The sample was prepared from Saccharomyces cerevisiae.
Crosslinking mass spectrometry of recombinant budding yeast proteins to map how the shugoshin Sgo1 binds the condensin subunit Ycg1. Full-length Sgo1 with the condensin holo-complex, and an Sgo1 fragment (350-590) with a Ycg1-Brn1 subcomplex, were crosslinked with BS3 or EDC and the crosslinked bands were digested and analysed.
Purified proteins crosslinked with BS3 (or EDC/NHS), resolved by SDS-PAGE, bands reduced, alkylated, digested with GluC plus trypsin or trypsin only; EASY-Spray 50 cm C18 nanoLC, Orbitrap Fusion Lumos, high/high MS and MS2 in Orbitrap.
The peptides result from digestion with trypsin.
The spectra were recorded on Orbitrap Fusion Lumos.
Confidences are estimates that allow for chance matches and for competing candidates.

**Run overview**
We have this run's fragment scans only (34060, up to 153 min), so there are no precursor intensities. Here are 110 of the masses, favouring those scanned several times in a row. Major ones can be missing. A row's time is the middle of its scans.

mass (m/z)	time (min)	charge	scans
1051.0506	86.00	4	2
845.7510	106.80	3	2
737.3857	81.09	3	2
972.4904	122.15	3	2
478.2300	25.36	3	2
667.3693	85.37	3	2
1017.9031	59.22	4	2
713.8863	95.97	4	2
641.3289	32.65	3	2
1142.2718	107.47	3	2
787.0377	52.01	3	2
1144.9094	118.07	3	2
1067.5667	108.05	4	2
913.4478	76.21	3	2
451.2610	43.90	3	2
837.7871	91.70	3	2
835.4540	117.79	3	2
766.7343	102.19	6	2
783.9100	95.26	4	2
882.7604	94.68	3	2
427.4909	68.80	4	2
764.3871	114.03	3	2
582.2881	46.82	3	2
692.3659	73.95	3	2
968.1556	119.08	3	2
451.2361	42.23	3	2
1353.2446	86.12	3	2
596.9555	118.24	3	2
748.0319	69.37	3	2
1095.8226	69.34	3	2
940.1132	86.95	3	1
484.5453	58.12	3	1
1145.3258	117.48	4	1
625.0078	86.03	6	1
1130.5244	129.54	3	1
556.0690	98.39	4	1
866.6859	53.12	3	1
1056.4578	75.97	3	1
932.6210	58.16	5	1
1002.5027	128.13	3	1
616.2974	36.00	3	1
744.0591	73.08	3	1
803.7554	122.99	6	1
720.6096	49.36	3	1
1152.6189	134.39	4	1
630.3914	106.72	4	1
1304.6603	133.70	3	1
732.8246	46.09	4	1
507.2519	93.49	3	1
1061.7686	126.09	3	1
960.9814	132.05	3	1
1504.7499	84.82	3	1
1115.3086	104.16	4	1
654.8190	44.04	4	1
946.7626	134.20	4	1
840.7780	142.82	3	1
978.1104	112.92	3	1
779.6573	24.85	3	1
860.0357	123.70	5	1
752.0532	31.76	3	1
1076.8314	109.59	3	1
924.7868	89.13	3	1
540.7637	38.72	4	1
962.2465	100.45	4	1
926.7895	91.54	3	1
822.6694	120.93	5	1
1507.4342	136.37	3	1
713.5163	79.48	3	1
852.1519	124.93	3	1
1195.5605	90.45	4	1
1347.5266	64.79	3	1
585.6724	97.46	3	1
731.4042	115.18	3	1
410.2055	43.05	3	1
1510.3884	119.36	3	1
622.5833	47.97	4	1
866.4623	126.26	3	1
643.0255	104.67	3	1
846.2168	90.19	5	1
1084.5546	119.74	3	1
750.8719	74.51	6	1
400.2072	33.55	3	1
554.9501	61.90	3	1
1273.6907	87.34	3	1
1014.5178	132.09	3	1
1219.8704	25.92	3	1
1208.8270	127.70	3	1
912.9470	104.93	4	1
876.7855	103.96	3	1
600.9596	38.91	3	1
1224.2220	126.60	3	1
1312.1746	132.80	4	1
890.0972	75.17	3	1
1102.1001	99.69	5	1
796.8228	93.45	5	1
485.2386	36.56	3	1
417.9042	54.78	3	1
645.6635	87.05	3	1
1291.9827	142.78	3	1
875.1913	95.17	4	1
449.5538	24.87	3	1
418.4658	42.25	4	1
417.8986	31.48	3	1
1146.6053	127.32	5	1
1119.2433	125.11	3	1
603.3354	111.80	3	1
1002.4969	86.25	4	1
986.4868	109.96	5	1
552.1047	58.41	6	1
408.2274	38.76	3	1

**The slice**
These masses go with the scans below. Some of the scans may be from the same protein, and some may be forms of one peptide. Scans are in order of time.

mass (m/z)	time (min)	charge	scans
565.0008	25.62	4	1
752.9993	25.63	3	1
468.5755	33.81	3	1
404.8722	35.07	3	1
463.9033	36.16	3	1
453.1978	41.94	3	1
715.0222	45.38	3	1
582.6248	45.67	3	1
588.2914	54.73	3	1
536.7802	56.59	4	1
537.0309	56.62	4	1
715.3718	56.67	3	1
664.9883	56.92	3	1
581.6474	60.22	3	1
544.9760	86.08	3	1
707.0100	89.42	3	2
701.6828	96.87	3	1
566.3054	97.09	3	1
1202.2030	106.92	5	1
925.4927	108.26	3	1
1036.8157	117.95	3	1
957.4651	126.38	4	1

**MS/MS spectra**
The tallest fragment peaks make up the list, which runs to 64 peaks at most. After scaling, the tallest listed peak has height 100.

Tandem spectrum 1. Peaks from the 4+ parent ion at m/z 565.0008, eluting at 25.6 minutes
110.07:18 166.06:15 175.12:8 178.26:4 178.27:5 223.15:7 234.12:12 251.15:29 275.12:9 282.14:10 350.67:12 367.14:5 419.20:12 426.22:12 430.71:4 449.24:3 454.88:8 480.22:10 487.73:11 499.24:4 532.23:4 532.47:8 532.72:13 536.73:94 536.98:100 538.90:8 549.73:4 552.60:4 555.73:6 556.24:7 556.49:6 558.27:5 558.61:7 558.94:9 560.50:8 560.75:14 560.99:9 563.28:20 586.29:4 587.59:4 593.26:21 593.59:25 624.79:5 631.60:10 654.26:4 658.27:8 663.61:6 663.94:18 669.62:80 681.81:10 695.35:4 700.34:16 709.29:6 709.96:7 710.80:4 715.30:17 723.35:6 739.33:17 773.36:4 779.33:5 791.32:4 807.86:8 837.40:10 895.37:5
ID: IHNDYHDNHHHHHHHNR [confident, 99%]
Marked peaks: 110.07 [imm H] | 175.12 [y1] | 223.15 [a2] | 251.15 [b2] | 275.12 [internal HH] | 282.14 [y4++] | 350.67 [y5++] | 367.14 [internal HND] | 419.20 [y6++] | 426.22 [y3] | 454.88 [y10+++] | 480.22 [b4] | 487.73 [y7++] | 536.73 [y16++++] | 536.98 [y16++++ isotope] | 538.90 [y12+++] | 560.50 [p-H2O++++] | 560.75 [p-NH3++++] | 560.99 [p-NH3++++ isotope] | 563.28 [y4] | 593.26 [y13+++] | 593.59 [y13+++ isotope] | 624.79 [y9++] | 631.60 [y14+++] | 669.62 [y15+++] | 681.81 [y10++] | 700.34 [y5] | 710.80 [b11++] | 715.30 [y16+++] | 739.33 [y11++] | 779.33 [b12++] | 807.86 [y12++] | 837.40 [y6] | 895.37 [b7]

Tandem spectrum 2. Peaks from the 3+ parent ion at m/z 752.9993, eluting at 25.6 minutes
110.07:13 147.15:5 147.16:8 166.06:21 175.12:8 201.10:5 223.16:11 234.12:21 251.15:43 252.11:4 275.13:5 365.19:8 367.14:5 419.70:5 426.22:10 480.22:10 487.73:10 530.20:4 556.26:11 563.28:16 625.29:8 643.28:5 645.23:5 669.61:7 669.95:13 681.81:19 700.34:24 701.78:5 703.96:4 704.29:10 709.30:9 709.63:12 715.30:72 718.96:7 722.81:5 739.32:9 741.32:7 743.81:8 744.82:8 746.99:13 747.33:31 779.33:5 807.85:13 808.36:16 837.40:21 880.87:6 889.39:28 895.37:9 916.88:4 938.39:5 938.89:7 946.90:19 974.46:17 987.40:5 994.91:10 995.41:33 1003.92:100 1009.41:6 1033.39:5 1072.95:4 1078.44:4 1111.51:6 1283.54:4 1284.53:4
Same neutral mass as scan 1, at another charge and at about the same time. Shared peaks include scan 1's y5, y6, y7++, y10++, y11++, y12++, y15+++ and y16+++.
ID: IHNDYHDNHHHHHHHNR [confident, 99%]
Marked peaks: 110.07 [imm H] | 175.12 [y1] | 223.16 [a2] | 251.15 [b2] | 252.11 [internal HN] | 275.13 [internal HH] | 365.19 [b3] | 367.14 [internal HND] | 426.22 [y3] | 480.22 [b4] | 487.73 [y7++] | 530.20 [internal HNDY] | 556.26 [y8++] | 563.28 [y4] | 643.28 [b5] | 669.61 [y15+++] | 669.95 [y15+++ isotope] | 681.81 [y10++] | 700.34 [y5] | 715.30 [y16+++] | 739.32 [y11++] | 746.99 [p-H2O+++] | 747.33 [p-NH3+++] | 779.33 [b12++] | 807.85 [y12++] | 808.36 [y12++ isotope] | 837.40 [y6] | 880.87 [y13-NH3++] | 889.39 [y13++] | 895.37 [b7] | 938.39 [y14-NH3++] | 938.89 [y14-NH3++ isotope] | 946.90 [y14++] | 974.46 [y7] | 994.91 [y15-H2O++] | 995.41 [y15-NH3++] | 1003.92 [y15++] | 1009.41 [b8] | 1111.51 [y8] | 1283.54 [b10]

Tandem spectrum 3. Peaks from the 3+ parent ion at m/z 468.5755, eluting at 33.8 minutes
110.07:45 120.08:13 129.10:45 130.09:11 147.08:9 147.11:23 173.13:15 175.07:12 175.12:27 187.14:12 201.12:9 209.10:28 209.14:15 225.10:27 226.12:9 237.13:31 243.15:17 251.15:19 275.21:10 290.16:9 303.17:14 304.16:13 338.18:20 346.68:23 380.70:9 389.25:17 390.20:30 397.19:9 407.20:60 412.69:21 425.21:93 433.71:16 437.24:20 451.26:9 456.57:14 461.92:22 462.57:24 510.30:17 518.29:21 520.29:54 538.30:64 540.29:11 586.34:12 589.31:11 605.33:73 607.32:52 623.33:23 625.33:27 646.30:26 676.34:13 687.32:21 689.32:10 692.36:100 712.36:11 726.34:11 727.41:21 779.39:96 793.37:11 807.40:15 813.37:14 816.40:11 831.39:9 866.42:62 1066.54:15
ID: HSISLSSSSENKK [confident, 99%]
Marked peaks: 110.07 [imm H] | 129.10 [y1-H2O] | 130.09 [y1-NH3] | 147.08 [internal SS-CO] | 147.11 [y1] | 173.13 [internal SI-CO] | 175.07 [internal SS] | 201.12 [internal SI] | 225.10 [b2] | 243.15 [internal NK] | 275.21 [y2] | 303.17 [y5++] | 304.16 [b6-H2O++] | 338.18 [b3] | 346.68 [y6++] | 389.25 [y3] | 390.20 [y7++] | 407.20 [b4-H2O] | 425.21 [b4] | 433.71 [y8++] | 462.57 [p-H2O+++] | 510.30 [a5] | 518.29 [y4] | 520.29 [b5-H2O] | 538.30 [b5] | 605.33 [y5] | 607.32 [b6-H2O] | 625.33 [b6] | 692.36 [y6] | 712.36 [b7] | 779.39 [y7] | 866.42 [y8] | 1066.54 [y10]

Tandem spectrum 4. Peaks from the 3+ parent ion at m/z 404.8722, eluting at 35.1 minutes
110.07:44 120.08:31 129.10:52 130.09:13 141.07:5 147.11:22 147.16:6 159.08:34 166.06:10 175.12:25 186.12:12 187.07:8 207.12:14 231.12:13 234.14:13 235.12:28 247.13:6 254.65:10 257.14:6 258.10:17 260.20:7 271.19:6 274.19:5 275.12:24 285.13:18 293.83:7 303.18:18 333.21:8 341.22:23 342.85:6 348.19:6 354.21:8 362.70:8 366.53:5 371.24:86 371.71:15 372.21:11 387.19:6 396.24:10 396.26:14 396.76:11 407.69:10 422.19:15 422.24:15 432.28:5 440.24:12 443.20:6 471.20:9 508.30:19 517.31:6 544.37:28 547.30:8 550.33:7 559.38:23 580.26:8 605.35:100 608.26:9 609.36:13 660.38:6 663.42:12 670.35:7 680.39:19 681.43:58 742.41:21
ID: DAFHHPHPVR [confident, 99%]
Marked peaks: 110.07 [imm H] | 120.08 [imm F] | 159.08 [a2] | 175.12 [y1] | 186.12 [y3++] | 187.07 [b2] | 207.12 [internal HP-CO] | 235.12 [internal HP] | 247.13 [internal HH-CO] | 254.65 [y4++] | 257.14 [internal FH-CO] | 274.19 [y2] | 275.12 [internal HH] | 285.13 [internal FH] | 293.83 [y7+++] | 303.18 [y5++] | 342.85 [y8+++] | 354.21 [y3-NH3] | 366.53 [y9+++] | 371.24 [y3] | 371.71 [y6++] | 422.19 [internal FHH] | 440.24 [y7++] | 443.20 [a4] | 471.20 [b4] | 508.30 [y4] | 580.26 [a5] | 605.35 [y5] | 608.26 [b5] | 742.41 [y6]

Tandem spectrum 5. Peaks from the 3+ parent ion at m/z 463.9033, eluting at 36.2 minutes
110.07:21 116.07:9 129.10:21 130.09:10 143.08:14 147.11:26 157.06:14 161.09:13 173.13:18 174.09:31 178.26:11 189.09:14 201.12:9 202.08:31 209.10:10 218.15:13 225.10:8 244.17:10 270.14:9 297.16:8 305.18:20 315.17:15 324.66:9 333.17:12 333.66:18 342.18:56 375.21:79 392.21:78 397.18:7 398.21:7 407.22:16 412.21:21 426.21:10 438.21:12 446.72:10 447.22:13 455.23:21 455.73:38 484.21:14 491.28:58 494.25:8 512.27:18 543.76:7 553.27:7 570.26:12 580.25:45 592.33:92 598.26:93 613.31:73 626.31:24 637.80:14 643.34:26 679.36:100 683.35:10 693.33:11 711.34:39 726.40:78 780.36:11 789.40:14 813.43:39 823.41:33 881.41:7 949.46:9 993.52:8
ID: STAHSNISTVSSAK [confident, 99%]
Marked peaks: 110.07 [imm H] | 129.10 [y1-H2O] | 130.09 [y1-NH3] | 147.11 [y1] | 161.09 [a2] | 174.09 [internal SN-CO] | 189.09 [b2] | 201.12 [y2-NH3] | 202.08 [internal SN] | 209.10 [internal AH] | 218.15 [y2] | 225.10 [internal HS] | 297.16 [internal SNI-H2O] | 305.18 [y3] | 315.17 [internal SNI] | 392.21 [y4] | 397.18 [b4] | 484.21 [b5] | 491.28 [y5] | 570.26 [a6] | 580.25 [b6-H2O] | 592.33 [y6] | 598.26 [b6] | 679.36 [y7] | 683.35 [a7] | 693.33 [b7-H2O] | 711.34 [b7] | 780.36 [b8-H2O] | 881.41 [b9-H2O] | 993.52 [y10]

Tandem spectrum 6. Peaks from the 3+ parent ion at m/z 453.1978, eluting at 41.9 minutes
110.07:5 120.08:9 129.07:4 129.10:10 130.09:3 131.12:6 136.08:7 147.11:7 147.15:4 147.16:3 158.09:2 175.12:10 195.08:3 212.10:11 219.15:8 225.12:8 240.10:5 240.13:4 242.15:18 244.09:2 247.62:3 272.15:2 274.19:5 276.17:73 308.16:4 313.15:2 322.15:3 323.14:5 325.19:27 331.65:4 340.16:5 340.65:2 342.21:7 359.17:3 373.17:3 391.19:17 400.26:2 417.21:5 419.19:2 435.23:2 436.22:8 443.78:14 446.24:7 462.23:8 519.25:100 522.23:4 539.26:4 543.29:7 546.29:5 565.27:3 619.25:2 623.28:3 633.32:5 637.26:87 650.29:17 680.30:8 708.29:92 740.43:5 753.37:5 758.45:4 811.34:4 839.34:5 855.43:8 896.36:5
ID: SRDYDAMGADTR [confident, 99%]
Marked peaks: 129.07 [internal GA] | 136.08 [imm Y] | 158.09 [y1-NH3] | 175.12 [y1] | 244.09 [internal GAD] | 276.17 [y2] | 359.17 [b3] | 391.19 [y3] | 462.23 [y4] | 519.25 [y5] | 522.23 [b4] | 619.25 [b5-H2O] | 637.26 [b5] | 650.29 [y6] | 680.30 [a6] | 708.29 [b6] | 811.34 [a7] | 839.34 [b7] | 896.36 [b8]

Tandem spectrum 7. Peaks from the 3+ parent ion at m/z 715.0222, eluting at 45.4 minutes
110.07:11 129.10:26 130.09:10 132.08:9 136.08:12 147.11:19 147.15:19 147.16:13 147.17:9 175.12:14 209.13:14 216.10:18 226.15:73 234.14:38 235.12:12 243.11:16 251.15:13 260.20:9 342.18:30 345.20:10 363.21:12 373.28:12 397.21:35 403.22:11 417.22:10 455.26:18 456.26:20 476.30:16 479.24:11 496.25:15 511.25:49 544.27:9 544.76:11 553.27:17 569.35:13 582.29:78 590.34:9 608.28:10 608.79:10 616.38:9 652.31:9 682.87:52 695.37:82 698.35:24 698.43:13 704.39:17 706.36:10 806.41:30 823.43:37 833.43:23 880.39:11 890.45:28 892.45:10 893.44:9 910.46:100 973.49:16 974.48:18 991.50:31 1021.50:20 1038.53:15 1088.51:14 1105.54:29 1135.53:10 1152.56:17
ID: KPHLNNEGTNQSQLANYSK [confident, 99%]
Marked peaks: 110.07 [imm H] | 129.10 [y1-H2O] | 130.09 [y1-NH3] | 136.08 [imm Y] | 147.11 [y1] | 209.13 [b2-NH3] | 216.10 [internal TN] | 226.15 [b2] | 234.14 [y2] | 235.12 [internal PH] | 243.11 [internal NQ] | 251.15 [internal HL] | 342.18 [internal LNN] | 345.20 [b3-H2O] | 363.21 [b3] | 397.21 [y3] | 403.22 [y7-H2O++] | 417.22 [b7++] | 476.30 [b4] | 479.24 [internal HLNN] | 496.25 [b9++] | 511.25 [y4] | 544.27 [b10-H2O++] | 544.76 [b10-NH3++] | 553.27 [b10++] | 582.29 [y5] | 590.34 [b5] | 608.79 [b11-NH3++] | 652.31 [b12-NH3++] | 695.37 [y6] | 704.39 [b6] | 806.41 [y7-NH3] | 823.43 [y7] | 833.43 [b7] | 890.45 [b8] | 892.45 [y8-H2O] | 893.44 [y8-NH3] | 910.46 [y8] | 973.49 [b9-H2O] | 974.48 [b9-H2O isotope] | 991.50 [b9] | 1021.50 [y9-NH3] | 1038.53 [y9] | 1088.51 [b10-NH3] | 1105.54 [b10] | 1135.53 [y10-NH3] | 1152.56 [y10]

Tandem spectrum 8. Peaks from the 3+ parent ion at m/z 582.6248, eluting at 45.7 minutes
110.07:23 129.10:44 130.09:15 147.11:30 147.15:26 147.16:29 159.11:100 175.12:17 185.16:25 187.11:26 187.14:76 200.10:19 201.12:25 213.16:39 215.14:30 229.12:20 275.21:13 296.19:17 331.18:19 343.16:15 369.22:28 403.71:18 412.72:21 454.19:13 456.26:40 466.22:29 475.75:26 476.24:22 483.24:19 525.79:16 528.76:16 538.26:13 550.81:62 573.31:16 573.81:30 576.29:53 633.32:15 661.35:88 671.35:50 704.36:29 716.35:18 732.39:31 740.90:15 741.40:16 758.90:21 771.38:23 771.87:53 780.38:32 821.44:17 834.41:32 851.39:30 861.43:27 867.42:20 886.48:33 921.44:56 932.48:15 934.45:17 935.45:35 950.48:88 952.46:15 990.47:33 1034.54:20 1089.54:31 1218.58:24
ID: SVQNVEVEEAPSSDKK [confident, 99%]
Marked peaks: 129.10 [y1-H2O] | 130.09 [y1-NH3] | 147.11 [y1] | 159.11 [a2] | 187.11 [b2] | 275.21 [y2] | 331.18 [y6++] | 343.16 [internal NVE] | 661.35 [y6] | 716.35 [y13++] | 732.39 [y7] | 771.38 [y14-H2O++] | 771.87 [y14-NH3++] | 780.38 [y14++] | 861.43 [y8] | 867.42 [b8-H2O] | 990.47 [y9] | 1089.54 [y10] | 1218.58 [y11]

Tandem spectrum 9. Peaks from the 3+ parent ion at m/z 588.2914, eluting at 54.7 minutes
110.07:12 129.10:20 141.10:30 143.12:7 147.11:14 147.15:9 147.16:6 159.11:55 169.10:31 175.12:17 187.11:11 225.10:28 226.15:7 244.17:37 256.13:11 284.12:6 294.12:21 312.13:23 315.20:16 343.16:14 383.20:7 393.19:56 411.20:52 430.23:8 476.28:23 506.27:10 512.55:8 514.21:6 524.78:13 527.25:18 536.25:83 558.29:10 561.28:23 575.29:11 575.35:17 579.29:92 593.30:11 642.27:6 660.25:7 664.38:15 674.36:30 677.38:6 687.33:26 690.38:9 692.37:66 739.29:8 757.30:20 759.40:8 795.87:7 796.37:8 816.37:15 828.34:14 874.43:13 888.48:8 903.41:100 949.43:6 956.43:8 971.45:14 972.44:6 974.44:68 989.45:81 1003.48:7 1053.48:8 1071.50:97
ID: SHSVPAIPASEEQDAPK [confident, 99%]
Marked peaks: 110.07 [imm H] | 129.10 [y1-H2O] | 141.10 [internal PA-CO] | 147.11 [y1] | 159.11 [internal SV-CO] | 169.10 [internal PA] | 187.11 [internal SV] | 225.10 [b2] | 226.15 [y2-H2O] | 244.17 [y2] | 256.13 [internal PAS] | 284.12 [internal DAP] | 294.12 [b3-H2O] | 312.13 [b3] | 315.20 [y3] | 383.20 [a4] | 393.19 [b4-H2O] | 411.20 [b4] | 430.23 [y4] | 514.21 [internal PASEE] | 527.25 [y10-H2O++] | 536.25 [y10++] | 558.29 [y5] | 561.28 [b6-H2O] | 579.29 [b6] | 642.27 [internal PASEEQ] | 664.38 [a7] | 674.36 [b7-H2O] | 687.33 [y6] | 692.37 [b7] | 816.37 [y7] | 903.41 [y8] | 956.43 [y9-H2O] | 974.44 [y9] | 1053.48 [y10-H2O] | 1071.50 [y10]

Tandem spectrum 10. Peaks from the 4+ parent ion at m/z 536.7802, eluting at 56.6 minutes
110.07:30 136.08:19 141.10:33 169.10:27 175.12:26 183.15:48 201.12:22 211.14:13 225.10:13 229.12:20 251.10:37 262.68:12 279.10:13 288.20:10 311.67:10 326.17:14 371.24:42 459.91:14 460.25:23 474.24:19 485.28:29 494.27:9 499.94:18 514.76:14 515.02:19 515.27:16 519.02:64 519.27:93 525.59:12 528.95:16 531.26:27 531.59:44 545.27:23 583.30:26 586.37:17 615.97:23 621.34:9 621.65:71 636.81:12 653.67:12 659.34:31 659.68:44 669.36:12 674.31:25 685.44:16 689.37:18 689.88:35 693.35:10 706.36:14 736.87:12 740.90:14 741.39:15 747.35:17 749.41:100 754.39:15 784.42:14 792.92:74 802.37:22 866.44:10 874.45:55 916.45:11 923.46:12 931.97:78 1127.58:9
ID: APIDYSPSRPLPNNHNPVR [confident, 99%]
Marked peaks: 110.07 [imm H] | 136.08 [imm Y] | 141.10 [a2] | 169.10 [b2] | 175.12 [y1] | 183.15 [internal PI-CO] | 201.12 [internal ID-CO] | 211.14 [internal PI] | 229.12 [internal ID] | 251.10 [internal YS] | 279.10 [internal DY] | 311.67 [y5++] | 326.17 [internal PID] | 371.24 [y3] | 474.24 [y8++] | 485.28 [y4] | 499.94 [y13+++] | 519.02 [y18++++] | 519.27 [y18++++ isotope] | 528.95 [y14+++] | 583.30 [y15+++] | 621.65 [y16+++] | 659.34 [y17+++] | 659.68 [y17+++ isotope] | 740.90 [y13-NH3++] | 741.39 [y13-NH3++ isotope] | 749.41 [y13++] | 792.92 [y14++] | 874.45 [y15++] | 923.46 [y16-NH3++] | 931.97 [y16++]

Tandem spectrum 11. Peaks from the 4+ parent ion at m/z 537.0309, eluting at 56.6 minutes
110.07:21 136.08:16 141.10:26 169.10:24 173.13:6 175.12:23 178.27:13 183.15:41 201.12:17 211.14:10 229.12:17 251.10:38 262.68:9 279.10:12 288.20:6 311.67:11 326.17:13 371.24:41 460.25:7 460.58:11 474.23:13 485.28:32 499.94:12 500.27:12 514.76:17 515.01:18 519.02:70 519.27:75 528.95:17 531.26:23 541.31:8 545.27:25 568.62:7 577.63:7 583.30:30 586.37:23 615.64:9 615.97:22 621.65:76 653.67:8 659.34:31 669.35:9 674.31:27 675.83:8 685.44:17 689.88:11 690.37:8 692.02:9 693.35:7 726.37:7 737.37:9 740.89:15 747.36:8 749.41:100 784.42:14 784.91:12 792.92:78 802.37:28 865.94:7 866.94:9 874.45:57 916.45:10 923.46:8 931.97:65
ID: APIDYSPSRPLPNNHNPVR at M+1 [confident, 99%]
Marked peaks: 110.07 [imm H] | 136.08 [imm Y] | 141.10 [a2] | 169.10 [b2] | 175.12 [y1] | 183.15 [internal PI-CO] | 201.12 [internal ID-CO] | 211.14 [internal PI] | 229.12 [internal ID] | 251.10 [internal YS] | 279.10 [internal DY] | 311.67 [y5++] | 326.17 [internal PID] | 371.24 [y3] | 485.28 [y4] | 499.94 [y13+++] | 500.27 [y13+++ isotope] | 519.02 [y18++++] | 519.27 [y18++++ isotope] | 528.95 [y14+++] | 583.30 [y15+++] | 621.65 [y16+++] | 659.34 [y17+++] | 740.89 [y13-NH3++] | 749.41 [y13++] | 792.92 [y14++] | 865.94 [y15-NH3++] | 874.45 [y15++] | 923.46 [y16-NH3++] | 931.97 [y16++]

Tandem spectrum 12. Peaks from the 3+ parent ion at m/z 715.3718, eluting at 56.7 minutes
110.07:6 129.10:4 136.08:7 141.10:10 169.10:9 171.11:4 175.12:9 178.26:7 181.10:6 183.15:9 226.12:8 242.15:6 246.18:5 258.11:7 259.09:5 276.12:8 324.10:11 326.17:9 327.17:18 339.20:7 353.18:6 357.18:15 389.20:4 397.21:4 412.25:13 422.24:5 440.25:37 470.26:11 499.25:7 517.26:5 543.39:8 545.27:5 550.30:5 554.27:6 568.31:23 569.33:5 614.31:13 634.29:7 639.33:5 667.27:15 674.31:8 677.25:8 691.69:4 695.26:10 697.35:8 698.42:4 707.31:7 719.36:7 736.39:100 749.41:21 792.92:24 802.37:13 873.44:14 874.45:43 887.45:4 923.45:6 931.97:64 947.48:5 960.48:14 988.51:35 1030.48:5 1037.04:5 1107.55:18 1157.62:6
Same neutral mass as scan 10, at another charge and at about the same time. Recurring here: scan 10's b2, y1, y13++, y14++, y15++ and y16++.
ID: APIDYSPSRPLPNNHNPVR [confident, 99%]
Marked peaks: 110.07 [imm H] | 136.08 [imm Y] | 141.10 [a2] | 169.10 [b2] | 175.12 [y1] | 326.17 [internal PID] | 397.21 [b4] | 422.24 [internal PLPN] | 639.33 [b12-NH3++] | 691.69 [y18+++] | 719.36 [y6-NH3] | 736.39 [y6] | 749.41 [y13++] | 792.92 [y14++] | 874.45 [y15++] | 923.45 [y16-NH3++] | 931.97 [y16++] | 947.48 [y8] | 988.51 [y17++] | 1037.04 [y18++] | 1157.62 [y10]

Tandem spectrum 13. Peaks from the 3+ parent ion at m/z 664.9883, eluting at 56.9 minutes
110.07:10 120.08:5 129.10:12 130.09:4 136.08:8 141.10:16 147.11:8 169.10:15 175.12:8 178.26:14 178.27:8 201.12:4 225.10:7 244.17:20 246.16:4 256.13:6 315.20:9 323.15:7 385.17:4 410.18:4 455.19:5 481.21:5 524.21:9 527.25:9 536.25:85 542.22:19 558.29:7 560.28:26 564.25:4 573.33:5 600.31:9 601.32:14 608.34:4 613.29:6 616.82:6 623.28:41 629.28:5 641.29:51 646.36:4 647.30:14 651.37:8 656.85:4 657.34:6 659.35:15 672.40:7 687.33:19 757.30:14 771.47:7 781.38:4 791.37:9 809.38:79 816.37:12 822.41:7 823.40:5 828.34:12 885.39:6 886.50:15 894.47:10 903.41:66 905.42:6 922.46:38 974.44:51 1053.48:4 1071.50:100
Against scan 9, the neutral mass is about 230.09 Da heavier. The peaks in common include scan 9's y3, y5, y6, y7, y8, y9, y10 and y10++. Shifted by that mass: that scan's b2 to 455.19 (b4 here), b3 to 542.22 (b5 here), b4 to 641.29 (b6 here), b6 to 809.38 (b8 here), b7 to 922.46 (b9 here).
ID: TESHSVPAIPASEEQDAPK [confident, 99%]
Marked peaks: 110.07 [imm H] | 129.10 [y1-H2O] | 130.09 [y1-NH3] | 141.10 [internal PA-CO] | 147.11 [y1] | 169.10 [internal PA] | 225.10 [internal SH] | 244.17 [y2] | 256.13 [internal PAS] | 315.20 [y3] | 385.17 [internal PASE] | 455.19 [b4] | 524.21 [b5-H2O] | 527.25 [y10-H2O++] | 536.25 [y10++] | 542.22 [b5] | 558.29 [y5] | 613.29 [a6] | 623.28 [b6-H2O] | 641.29 [b6] | 687.33 [y6] | 781.38 [a8] | 791.37 [b8-H2O] | 809.38 [b8] | 816.37 [y7] | 885.39 [y8-H2O] | 894.47 [a9] | 903.41 [y8] | 922.46 [b9] | 974.44 [y9] | 1053.48 [y10-H2O] | 1071.50 [y10]

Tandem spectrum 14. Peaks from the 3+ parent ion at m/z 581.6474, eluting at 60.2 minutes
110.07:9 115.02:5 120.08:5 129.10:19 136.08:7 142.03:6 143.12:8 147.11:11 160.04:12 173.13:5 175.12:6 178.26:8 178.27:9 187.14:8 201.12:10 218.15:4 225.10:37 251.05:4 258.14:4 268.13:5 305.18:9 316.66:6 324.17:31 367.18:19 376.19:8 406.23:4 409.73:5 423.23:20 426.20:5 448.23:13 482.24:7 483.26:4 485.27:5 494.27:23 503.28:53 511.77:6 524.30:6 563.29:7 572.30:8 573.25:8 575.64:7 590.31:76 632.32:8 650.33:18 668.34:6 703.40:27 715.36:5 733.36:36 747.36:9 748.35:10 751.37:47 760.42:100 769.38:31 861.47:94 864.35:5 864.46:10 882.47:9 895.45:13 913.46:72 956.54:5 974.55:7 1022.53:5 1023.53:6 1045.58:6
ID: SHVVASSTLTGISPTSAK [confident, 99%]
Marked peaks: 110.07 [imm H] | 129.10 [y1-H2O] | 147.11 [y1] | 201.12 [y2-NH3] | 218.15 [y2] | 225.10 [b2] | 258.14 [internal VAS] | 305.18 [y3] | 324.17 [b3] | 376.19 [b8-H2O++] | 406.23 [y4] | 423.23 [b4] | 483.26 [b10-H2O++] | 485.27 [y5-H2O] | 494.27 [b5] | 503.28 [y5] | 511.77 [b11-H2O++] | 563.29 [b6-H2O] | 572.30 [y6-H2O] | 575.64 [p-H2O+++] | 590.31 [y6] | 650.33 [b7-H2O] | 668.34 [b7] | 703.40 [y7] | 751.37 [b8-H2O] | 760.42 [y8] | 769.38 [b8] | 861.47 [y9] | 864.46 [b9-H2O] | 882.47 [b9] | 956.54 [y10-H2O] | 974.55 [y10] | 1022.53 [b11-H2O] | 1023.53 [b11-H2O isotope]

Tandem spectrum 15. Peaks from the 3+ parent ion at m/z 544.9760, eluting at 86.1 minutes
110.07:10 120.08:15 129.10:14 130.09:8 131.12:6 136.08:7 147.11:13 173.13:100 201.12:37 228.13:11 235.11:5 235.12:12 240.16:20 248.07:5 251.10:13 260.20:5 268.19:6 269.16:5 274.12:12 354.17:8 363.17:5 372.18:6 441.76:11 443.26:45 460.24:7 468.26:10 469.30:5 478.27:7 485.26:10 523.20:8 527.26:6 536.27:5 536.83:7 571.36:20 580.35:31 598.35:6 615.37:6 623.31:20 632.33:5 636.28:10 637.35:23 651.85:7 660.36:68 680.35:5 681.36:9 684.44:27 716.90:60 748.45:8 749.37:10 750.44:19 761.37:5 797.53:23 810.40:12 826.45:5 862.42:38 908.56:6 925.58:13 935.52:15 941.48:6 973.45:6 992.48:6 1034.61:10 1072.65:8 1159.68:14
ID: SLLC(+57.02)SFQILKPAQK [confident, 99%]
Marked peaks: 120.08 [imm F] | 129.10 [y1-H2O] | 130.09 [y1-NH3] | 147.11 [y1] | 173.13 [a2] | 201.12 [b2] | 235.11 [internal SF] | 248.07 [internal C(+57.02)S] | 274.12 [internal LC(+57.02)] | 363.17 [internal SFQ] | 443.26 [y4] | 478.27 [y12+++] | 523.20 [internal C(+57.02)SFQ] | 536.83 [y9++] | 571.36 [y5] | 580.35 [y10++] | 651.85 [y11-NH3++] | 660.36 [y11++] | 684.44 [y6] | 716.90 [y12++] | 797.53 [y7] | 908.56 [y8-NH3] | 925.58 [y8] | 1072.65 [y9] | 1159.68 [y10]

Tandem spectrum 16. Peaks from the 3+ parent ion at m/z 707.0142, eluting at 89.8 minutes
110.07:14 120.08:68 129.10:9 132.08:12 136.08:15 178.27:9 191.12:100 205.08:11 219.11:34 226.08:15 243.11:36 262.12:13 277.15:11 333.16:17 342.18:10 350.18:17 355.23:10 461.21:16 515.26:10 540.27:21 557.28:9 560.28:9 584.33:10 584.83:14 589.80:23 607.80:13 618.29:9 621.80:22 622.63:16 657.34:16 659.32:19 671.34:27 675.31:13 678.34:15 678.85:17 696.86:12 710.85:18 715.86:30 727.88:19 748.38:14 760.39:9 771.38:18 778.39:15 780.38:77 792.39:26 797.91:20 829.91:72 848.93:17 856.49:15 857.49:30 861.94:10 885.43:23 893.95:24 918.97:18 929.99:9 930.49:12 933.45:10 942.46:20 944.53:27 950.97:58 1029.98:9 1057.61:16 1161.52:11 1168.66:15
ID: AFNQVEIRPEM(+15.99)LGHYLGE [confident, 99%]
Marked peaks: 110.07 [imm H] | 120.08 [imm F] | 136.08 [imm Y] | 191.12 [a2] | 205.08 [y2] | 219.11 [b2] | 243.11 [internal NQ] | 262.12 [internal FN] | 277.15 [internal YL] | 333.16 [b3] | 342.18 [internal NQV] | 461.21 [b4] | 560.28 [b5] | 618.29 [y5] | 659.32 [y11++] | 675.31 [y6] | 715.86 [y12++] | 748.38 [y13-CH4SO++] | 771.38 [y13-H2O++] | 780.38 [y13++] | 797.91 [y14-CH4SO++] | 829.91 [y14++] | 861.94 [y15-CH4SO++] | 885.43 [y15-NH3++] | 893.95 [y15++] | 918.97 [y16-CH4SO++] | 942.46 [y16-NH3++] | 950.97 [y16++] | 1161.52 [y10]

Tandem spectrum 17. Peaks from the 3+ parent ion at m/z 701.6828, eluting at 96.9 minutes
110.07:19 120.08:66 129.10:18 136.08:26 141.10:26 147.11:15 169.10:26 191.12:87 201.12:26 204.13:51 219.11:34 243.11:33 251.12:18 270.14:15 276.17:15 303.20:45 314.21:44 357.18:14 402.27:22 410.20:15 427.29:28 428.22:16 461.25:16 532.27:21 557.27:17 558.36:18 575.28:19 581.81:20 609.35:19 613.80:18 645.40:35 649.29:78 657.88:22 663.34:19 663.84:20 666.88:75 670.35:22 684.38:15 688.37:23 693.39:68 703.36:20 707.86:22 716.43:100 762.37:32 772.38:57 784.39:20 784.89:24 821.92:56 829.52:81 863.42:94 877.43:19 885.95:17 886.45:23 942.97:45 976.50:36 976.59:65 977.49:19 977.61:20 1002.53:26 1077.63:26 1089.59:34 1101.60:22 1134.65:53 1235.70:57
Relative to scan 16, the neutral mass is about 15.99 Da lighter. Shared peaks include that scan's b2. Shifted by that mass, divided by the ion's charge: that scan's y12++ to 707.86, y13++ to 772.38, y14++ to 821.92, y15++ to 885.95, y16++ to 942.97.
ID: AFNQVEIRPEMLGHYLGE [fairly confident, 90%]
Marked peaks: 110.07 [imm H] | 120.08 [imm F] | 136.08 [imm Y] | 191.12 [a2] | 219.11 [b2] | 357.18 [internal QVE] | 707.86 [y12++] | 772.38 [y13++] | 821.92 [y14++] | 877.43 [y15-NH3++] | 885.95 [y15++] | 886.45 [y15++ isotope] | 942.97 [y16++]

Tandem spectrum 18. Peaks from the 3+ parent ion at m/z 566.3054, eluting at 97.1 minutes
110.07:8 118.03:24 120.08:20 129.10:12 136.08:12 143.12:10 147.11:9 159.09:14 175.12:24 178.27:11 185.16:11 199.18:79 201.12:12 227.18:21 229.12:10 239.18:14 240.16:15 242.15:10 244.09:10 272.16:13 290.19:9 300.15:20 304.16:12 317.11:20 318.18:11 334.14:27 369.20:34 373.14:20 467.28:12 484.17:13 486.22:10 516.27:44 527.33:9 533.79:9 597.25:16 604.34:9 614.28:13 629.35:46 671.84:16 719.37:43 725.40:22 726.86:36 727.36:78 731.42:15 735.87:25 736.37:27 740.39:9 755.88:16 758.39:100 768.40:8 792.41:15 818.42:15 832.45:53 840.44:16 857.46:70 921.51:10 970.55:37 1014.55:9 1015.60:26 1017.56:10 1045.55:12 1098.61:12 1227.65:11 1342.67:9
ID: LLQDEQLVELFGHR [confident, 99%]
Marked peaks: 110.07 [imm H] | 120.08 [imm F] | 175.12 [y1] | 199.18 [a2] | 201.12 [internal VE-CO] | 227.18 [b2] | 229.12 [internal VE] | 242.15 [internal LQ] | 244.09 [internal QD] | 318.18 [internal LFG] | 369.20 [y3] | 373.14 [internal QDE] | 486.22 [internal LQDE] | 516.27 [y4] | 629.35 [y5] | 671.84 [y11++] | 726.86 [y12-H2O++] | 727.36 [b6] | 735.87 [y12++] | 736.37 [y12++ isotope] | 740.39 [y6-H2O] | 758.39 [y6] | 792.41 [y13++] | 840.44 [b7] | 857.46 [y7] | 921.51 [b8-H2O] | 970.55 [y8] | 1098.61 [y9] | 1227.65 [y10] | 1342.67 [y11]

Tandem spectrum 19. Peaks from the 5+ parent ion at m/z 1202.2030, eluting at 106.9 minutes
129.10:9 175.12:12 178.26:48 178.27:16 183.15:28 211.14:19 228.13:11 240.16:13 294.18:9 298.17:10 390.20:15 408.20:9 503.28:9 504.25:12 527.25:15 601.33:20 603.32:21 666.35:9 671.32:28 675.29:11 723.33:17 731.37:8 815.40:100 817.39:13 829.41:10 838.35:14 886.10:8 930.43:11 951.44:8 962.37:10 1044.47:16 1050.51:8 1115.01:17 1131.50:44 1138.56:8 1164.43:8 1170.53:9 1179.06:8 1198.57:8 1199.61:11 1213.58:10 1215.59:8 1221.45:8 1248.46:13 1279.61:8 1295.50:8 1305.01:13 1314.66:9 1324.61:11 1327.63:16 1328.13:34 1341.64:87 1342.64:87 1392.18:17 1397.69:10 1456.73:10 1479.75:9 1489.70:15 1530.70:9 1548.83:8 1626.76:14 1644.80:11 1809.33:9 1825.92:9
ID: unassigned

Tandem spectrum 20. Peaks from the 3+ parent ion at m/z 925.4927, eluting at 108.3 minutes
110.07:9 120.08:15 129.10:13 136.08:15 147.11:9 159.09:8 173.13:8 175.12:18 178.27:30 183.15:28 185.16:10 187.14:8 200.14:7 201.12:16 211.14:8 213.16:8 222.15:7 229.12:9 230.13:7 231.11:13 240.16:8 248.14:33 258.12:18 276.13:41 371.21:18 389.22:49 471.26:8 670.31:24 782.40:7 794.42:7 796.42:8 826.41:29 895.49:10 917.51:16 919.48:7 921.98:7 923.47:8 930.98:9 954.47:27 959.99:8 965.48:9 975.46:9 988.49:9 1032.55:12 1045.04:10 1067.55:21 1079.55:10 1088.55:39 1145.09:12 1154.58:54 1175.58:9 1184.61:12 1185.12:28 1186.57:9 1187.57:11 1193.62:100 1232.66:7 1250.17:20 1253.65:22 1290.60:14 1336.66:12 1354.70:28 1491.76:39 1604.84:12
ID: QFLPISLDQQIHTVSLQGVSSSFSR [fairly confident, 90%]
Marked peaks: 110.07 [imm H] | 120.08 [imm F] | 173.13 [internal IS-CO] | 175.12 [y1] | 183.15 [internal LP-CO] | 201.12 [internal IS] | 211.14 [internal LP] | 229.12 [internal LD] | 248.14 [a2] | 258.12 [b2-H2O] | 276.13 [b2] | 371.21 [b3-H2O] | 389.22 [b3] | 670.31 [y6] | 826.41 [y8] | 919.48 [p-H2O+++] | 921.98 [y17-H2O++] | 930.98 [y17++] | 954.47 [y9] | 988.49 [y18++] | 1045.04 [y19++] | 1067.55 [y10] | 1079.55 [y20-H2O++] | 1088.55 [y20++] | 1145.09 [y21++] | 1154.58 [y11] | 1184.61 [y22-H2O++] | 1185.12 [y22-NH3++] | 1193.62 [y22++] | 1250.17 [y23++] | 1253.65 [y12] | 1354.70 [y13] | 1491.76 [y14] | 1604.84 [y15]

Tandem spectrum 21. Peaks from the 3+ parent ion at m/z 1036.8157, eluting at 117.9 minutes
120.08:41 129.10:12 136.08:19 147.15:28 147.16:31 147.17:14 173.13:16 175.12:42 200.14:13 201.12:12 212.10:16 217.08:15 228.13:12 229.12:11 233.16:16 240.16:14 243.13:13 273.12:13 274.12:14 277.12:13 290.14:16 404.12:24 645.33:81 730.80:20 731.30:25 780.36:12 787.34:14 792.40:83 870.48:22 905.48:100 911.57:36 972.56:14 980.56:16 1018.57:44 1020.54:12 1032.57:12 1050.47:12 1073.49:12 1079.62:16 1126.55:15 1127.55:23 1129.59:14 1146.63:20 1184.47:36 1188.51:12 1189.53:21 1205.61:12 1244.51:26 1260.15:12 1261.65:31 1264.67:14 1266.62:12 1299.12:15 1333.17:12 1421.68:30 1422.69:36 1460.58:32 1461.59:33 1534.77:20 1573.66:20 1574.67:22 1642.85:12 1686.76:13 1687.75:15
ID: SEPHSLESDSDFEILC(+57.02)DQILFGNALDR at M+1 [confident, 99%]
Marked peaks: 120.08 [imm F] | 173.13 [internal SL-CO] | 175.12 [y1] | 201.12 [internal SL] | 217.08 [b2] | 229.12 [internal LD] | 243.13 [internal LE] | 273.12 [y2-NH3] | 274.12 [internal LC(+57.02)] | 277.12 [internal FE] | 290.14 [y2] | 404.12 [internal C(+57.02)DQ] | 645.33 [y6] | 730.80 [b13++] | 731.30 [b13++ isotope] | 780.36 [b7] | 787.34 [b14++] | 792.40 [y7] | 905.48 [y8] | 1018.57 [y9] | 1129.59 [y10-NH3] | 1146.63 [y10] | 1184.47 [b11] | 1261.65 [y11] | 1421.68 [y12] | 1422.69 [y12 isotope] | 1460.58 [b13] | 1461.59 [b13 isotope] | 1534.77 [y13] | 1573.66 [b14] | 1574.67 [b14 isotope] | 1686.76 [b15] | 1687.75 [b15 isotope]

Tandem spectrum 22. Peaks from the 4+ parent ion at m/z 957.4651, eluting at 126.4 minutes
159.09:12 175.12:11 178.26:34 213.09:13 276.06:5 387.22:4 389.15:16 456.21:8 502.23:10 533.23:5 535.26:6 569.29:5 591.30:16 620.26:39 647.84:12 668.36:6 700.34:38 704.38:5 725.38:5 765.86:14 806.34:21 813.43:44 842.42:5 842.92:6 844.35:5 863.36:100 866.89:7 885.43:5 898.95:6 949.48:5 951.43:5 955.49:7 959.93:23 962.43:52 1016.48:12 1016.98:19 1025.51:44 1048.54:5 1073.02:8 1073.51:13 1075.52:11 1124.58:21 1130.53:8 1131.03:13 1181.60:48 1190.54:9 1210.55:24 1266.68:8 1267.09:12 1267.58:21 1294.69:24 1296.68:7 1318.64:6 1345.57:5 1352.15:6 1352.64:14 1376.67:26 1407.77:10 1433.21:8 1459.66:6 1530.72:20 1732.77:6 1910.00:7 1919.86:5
ID: VMRPTDIPDVGLLC(+57.02)DLLWSDPDKDIVGWSENDR [confident, 99%]
Marked peaks: 159.09 [imm W] | 175.12 [y1] | 213.09 [internal PD] | 276.06 [internal C(+57.02)D] | 387.22 [b3] | 389.15 [internal LC(+57.02)D] | 456.21 [internal DPDK] | 502.23 [internal LLC(+57.02)D] | 533.23 [y4] | 569.29 [internal PDKDI] | 591.30 [b11++] | 620.26 [y5] | 647.84 [b12++] | 668.36 [internal PDKDIV] | 700.34 [b6] | 704.38 [b13++] | 765.86 [y13++] | 806.34 [y6] | 813.43 [b7] | 863.36 [y7] | 866.89 [y15++] | 951.43 [y16-NH3++] | 959.93 [y16++] | 962.43 [y8] | 1016.48 [y17++] | 1016.98 [y17++ isotope] | 1025.51 [b9] | 1073.02 [y18++] | 1073.51 [y18++ isotope] | 1075.52 [y9] | 1124.58 [b10] | 1130.53 [y19++] | 1131.03 [y19++ isotope] | 1181.60 [b11] | 1190.54 [y10] | 1210.55 [y20++] | 1266.68 [a12] | 1267.09 [y21++] | 1267.58 [y21++ isotope] | 1294.69 [b12] | 1318.64 [y11] | 1352.15 [y23++] | 1352.64 [y23++ isotope] | 1376.67 [b24++] | 1407.77 [b13] | 1433.21 [b25++] | 1530.72 [y13] | 1732.77 [y15]

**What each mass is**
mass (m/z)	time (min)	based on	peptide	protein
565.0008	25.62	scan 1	IHNDYHDNHHHHHHHNR	RTK1
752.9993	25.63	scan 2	IHNDYHDNHHHHHHHNR	RTK1
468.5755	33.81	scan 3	HSISLSSSSENKK	HSL1
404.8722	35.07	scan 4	DAFHHPHPVR	RTK1
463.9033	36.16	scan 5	STAHSNISTVSSAK	RTK1
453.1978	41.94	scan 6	SRDYDAMGADTR	RVB2
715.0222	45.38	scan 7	KPHLNNEGTNQSQLANYSK	RTK1
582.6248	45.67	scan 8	SVQNVEVEEAPSSDKK	HSL1
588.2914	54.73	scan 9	SHSVPAIPASEEQDAPK	RRB1
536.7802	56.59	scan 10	APIDYSPSRPLPNNHNPVR	RTK1
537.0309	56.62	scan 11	APIDYSPSRPLPNNHNPVR at M+1	RTK1
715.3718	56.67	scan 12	APIDYSPSRPLPNNHNPVR	RTK1
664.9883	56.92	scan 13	TESHSVPAIPASEEQDAPK	RRB1
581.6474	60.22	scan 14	SHVVASSTLTGISPTSAK	RTK1
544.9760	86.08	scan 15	SLLC(+57.02)SFQILKPAQK	GLC7
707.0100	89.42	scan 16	AFNQVEIRPEM(+15.99)LGHYLGE	RPS15
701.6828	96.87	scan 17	AFNQVEIRPEMLGHYLGE	RPS15
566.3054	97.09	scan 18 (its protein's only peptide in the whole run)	LLQDEQLVELFGHR	YNL011C (rests on one peptide)
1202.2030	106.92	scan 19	unlabelled	-
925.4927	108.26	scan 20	QFLPISLDQQIHTVSLQGVSSSFSR	SNU71
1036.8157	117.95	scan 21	SEPHSLESDSDFEILC(+57.02)DQILFGNALDR at M+1	HSL1
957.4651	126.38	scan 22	VMRPTDIPDVGLLC(+57.02)DLLWSDPDKDIVGWSENDR	GLC7

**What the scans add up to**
- Scans 1, 2, 4, 5, 7, 10, 11, 12 and 14: 6 peptides of Probable serine/threonine-protein kinase RTK1 (RTK1, Q12100). These scans cover residues 92-109, 111-129, 154-177, 247-263 and 334-352 of its 620 residues.
- Scans 3, 8 and 21: 3 peptides of Probable serine/threonine-protein kinase HSL1 (HSL1, P34244). These scans cover residues 463-475, 711-737 and 1381-1396 of its 1518 residues.
- Scans 9 and 13: 2 peptides of Ribosome assembly protein RRB1 (RRB1, Q04225). These scans cover residues 20-38 of its 511 residues.
- Scans 15 and 22: 2 peptides of Serine/threonine-protein phosphatase PP1-2 (GLC7, P32598). These scans cover residues 188-220 and 287-300 of its 312 residues.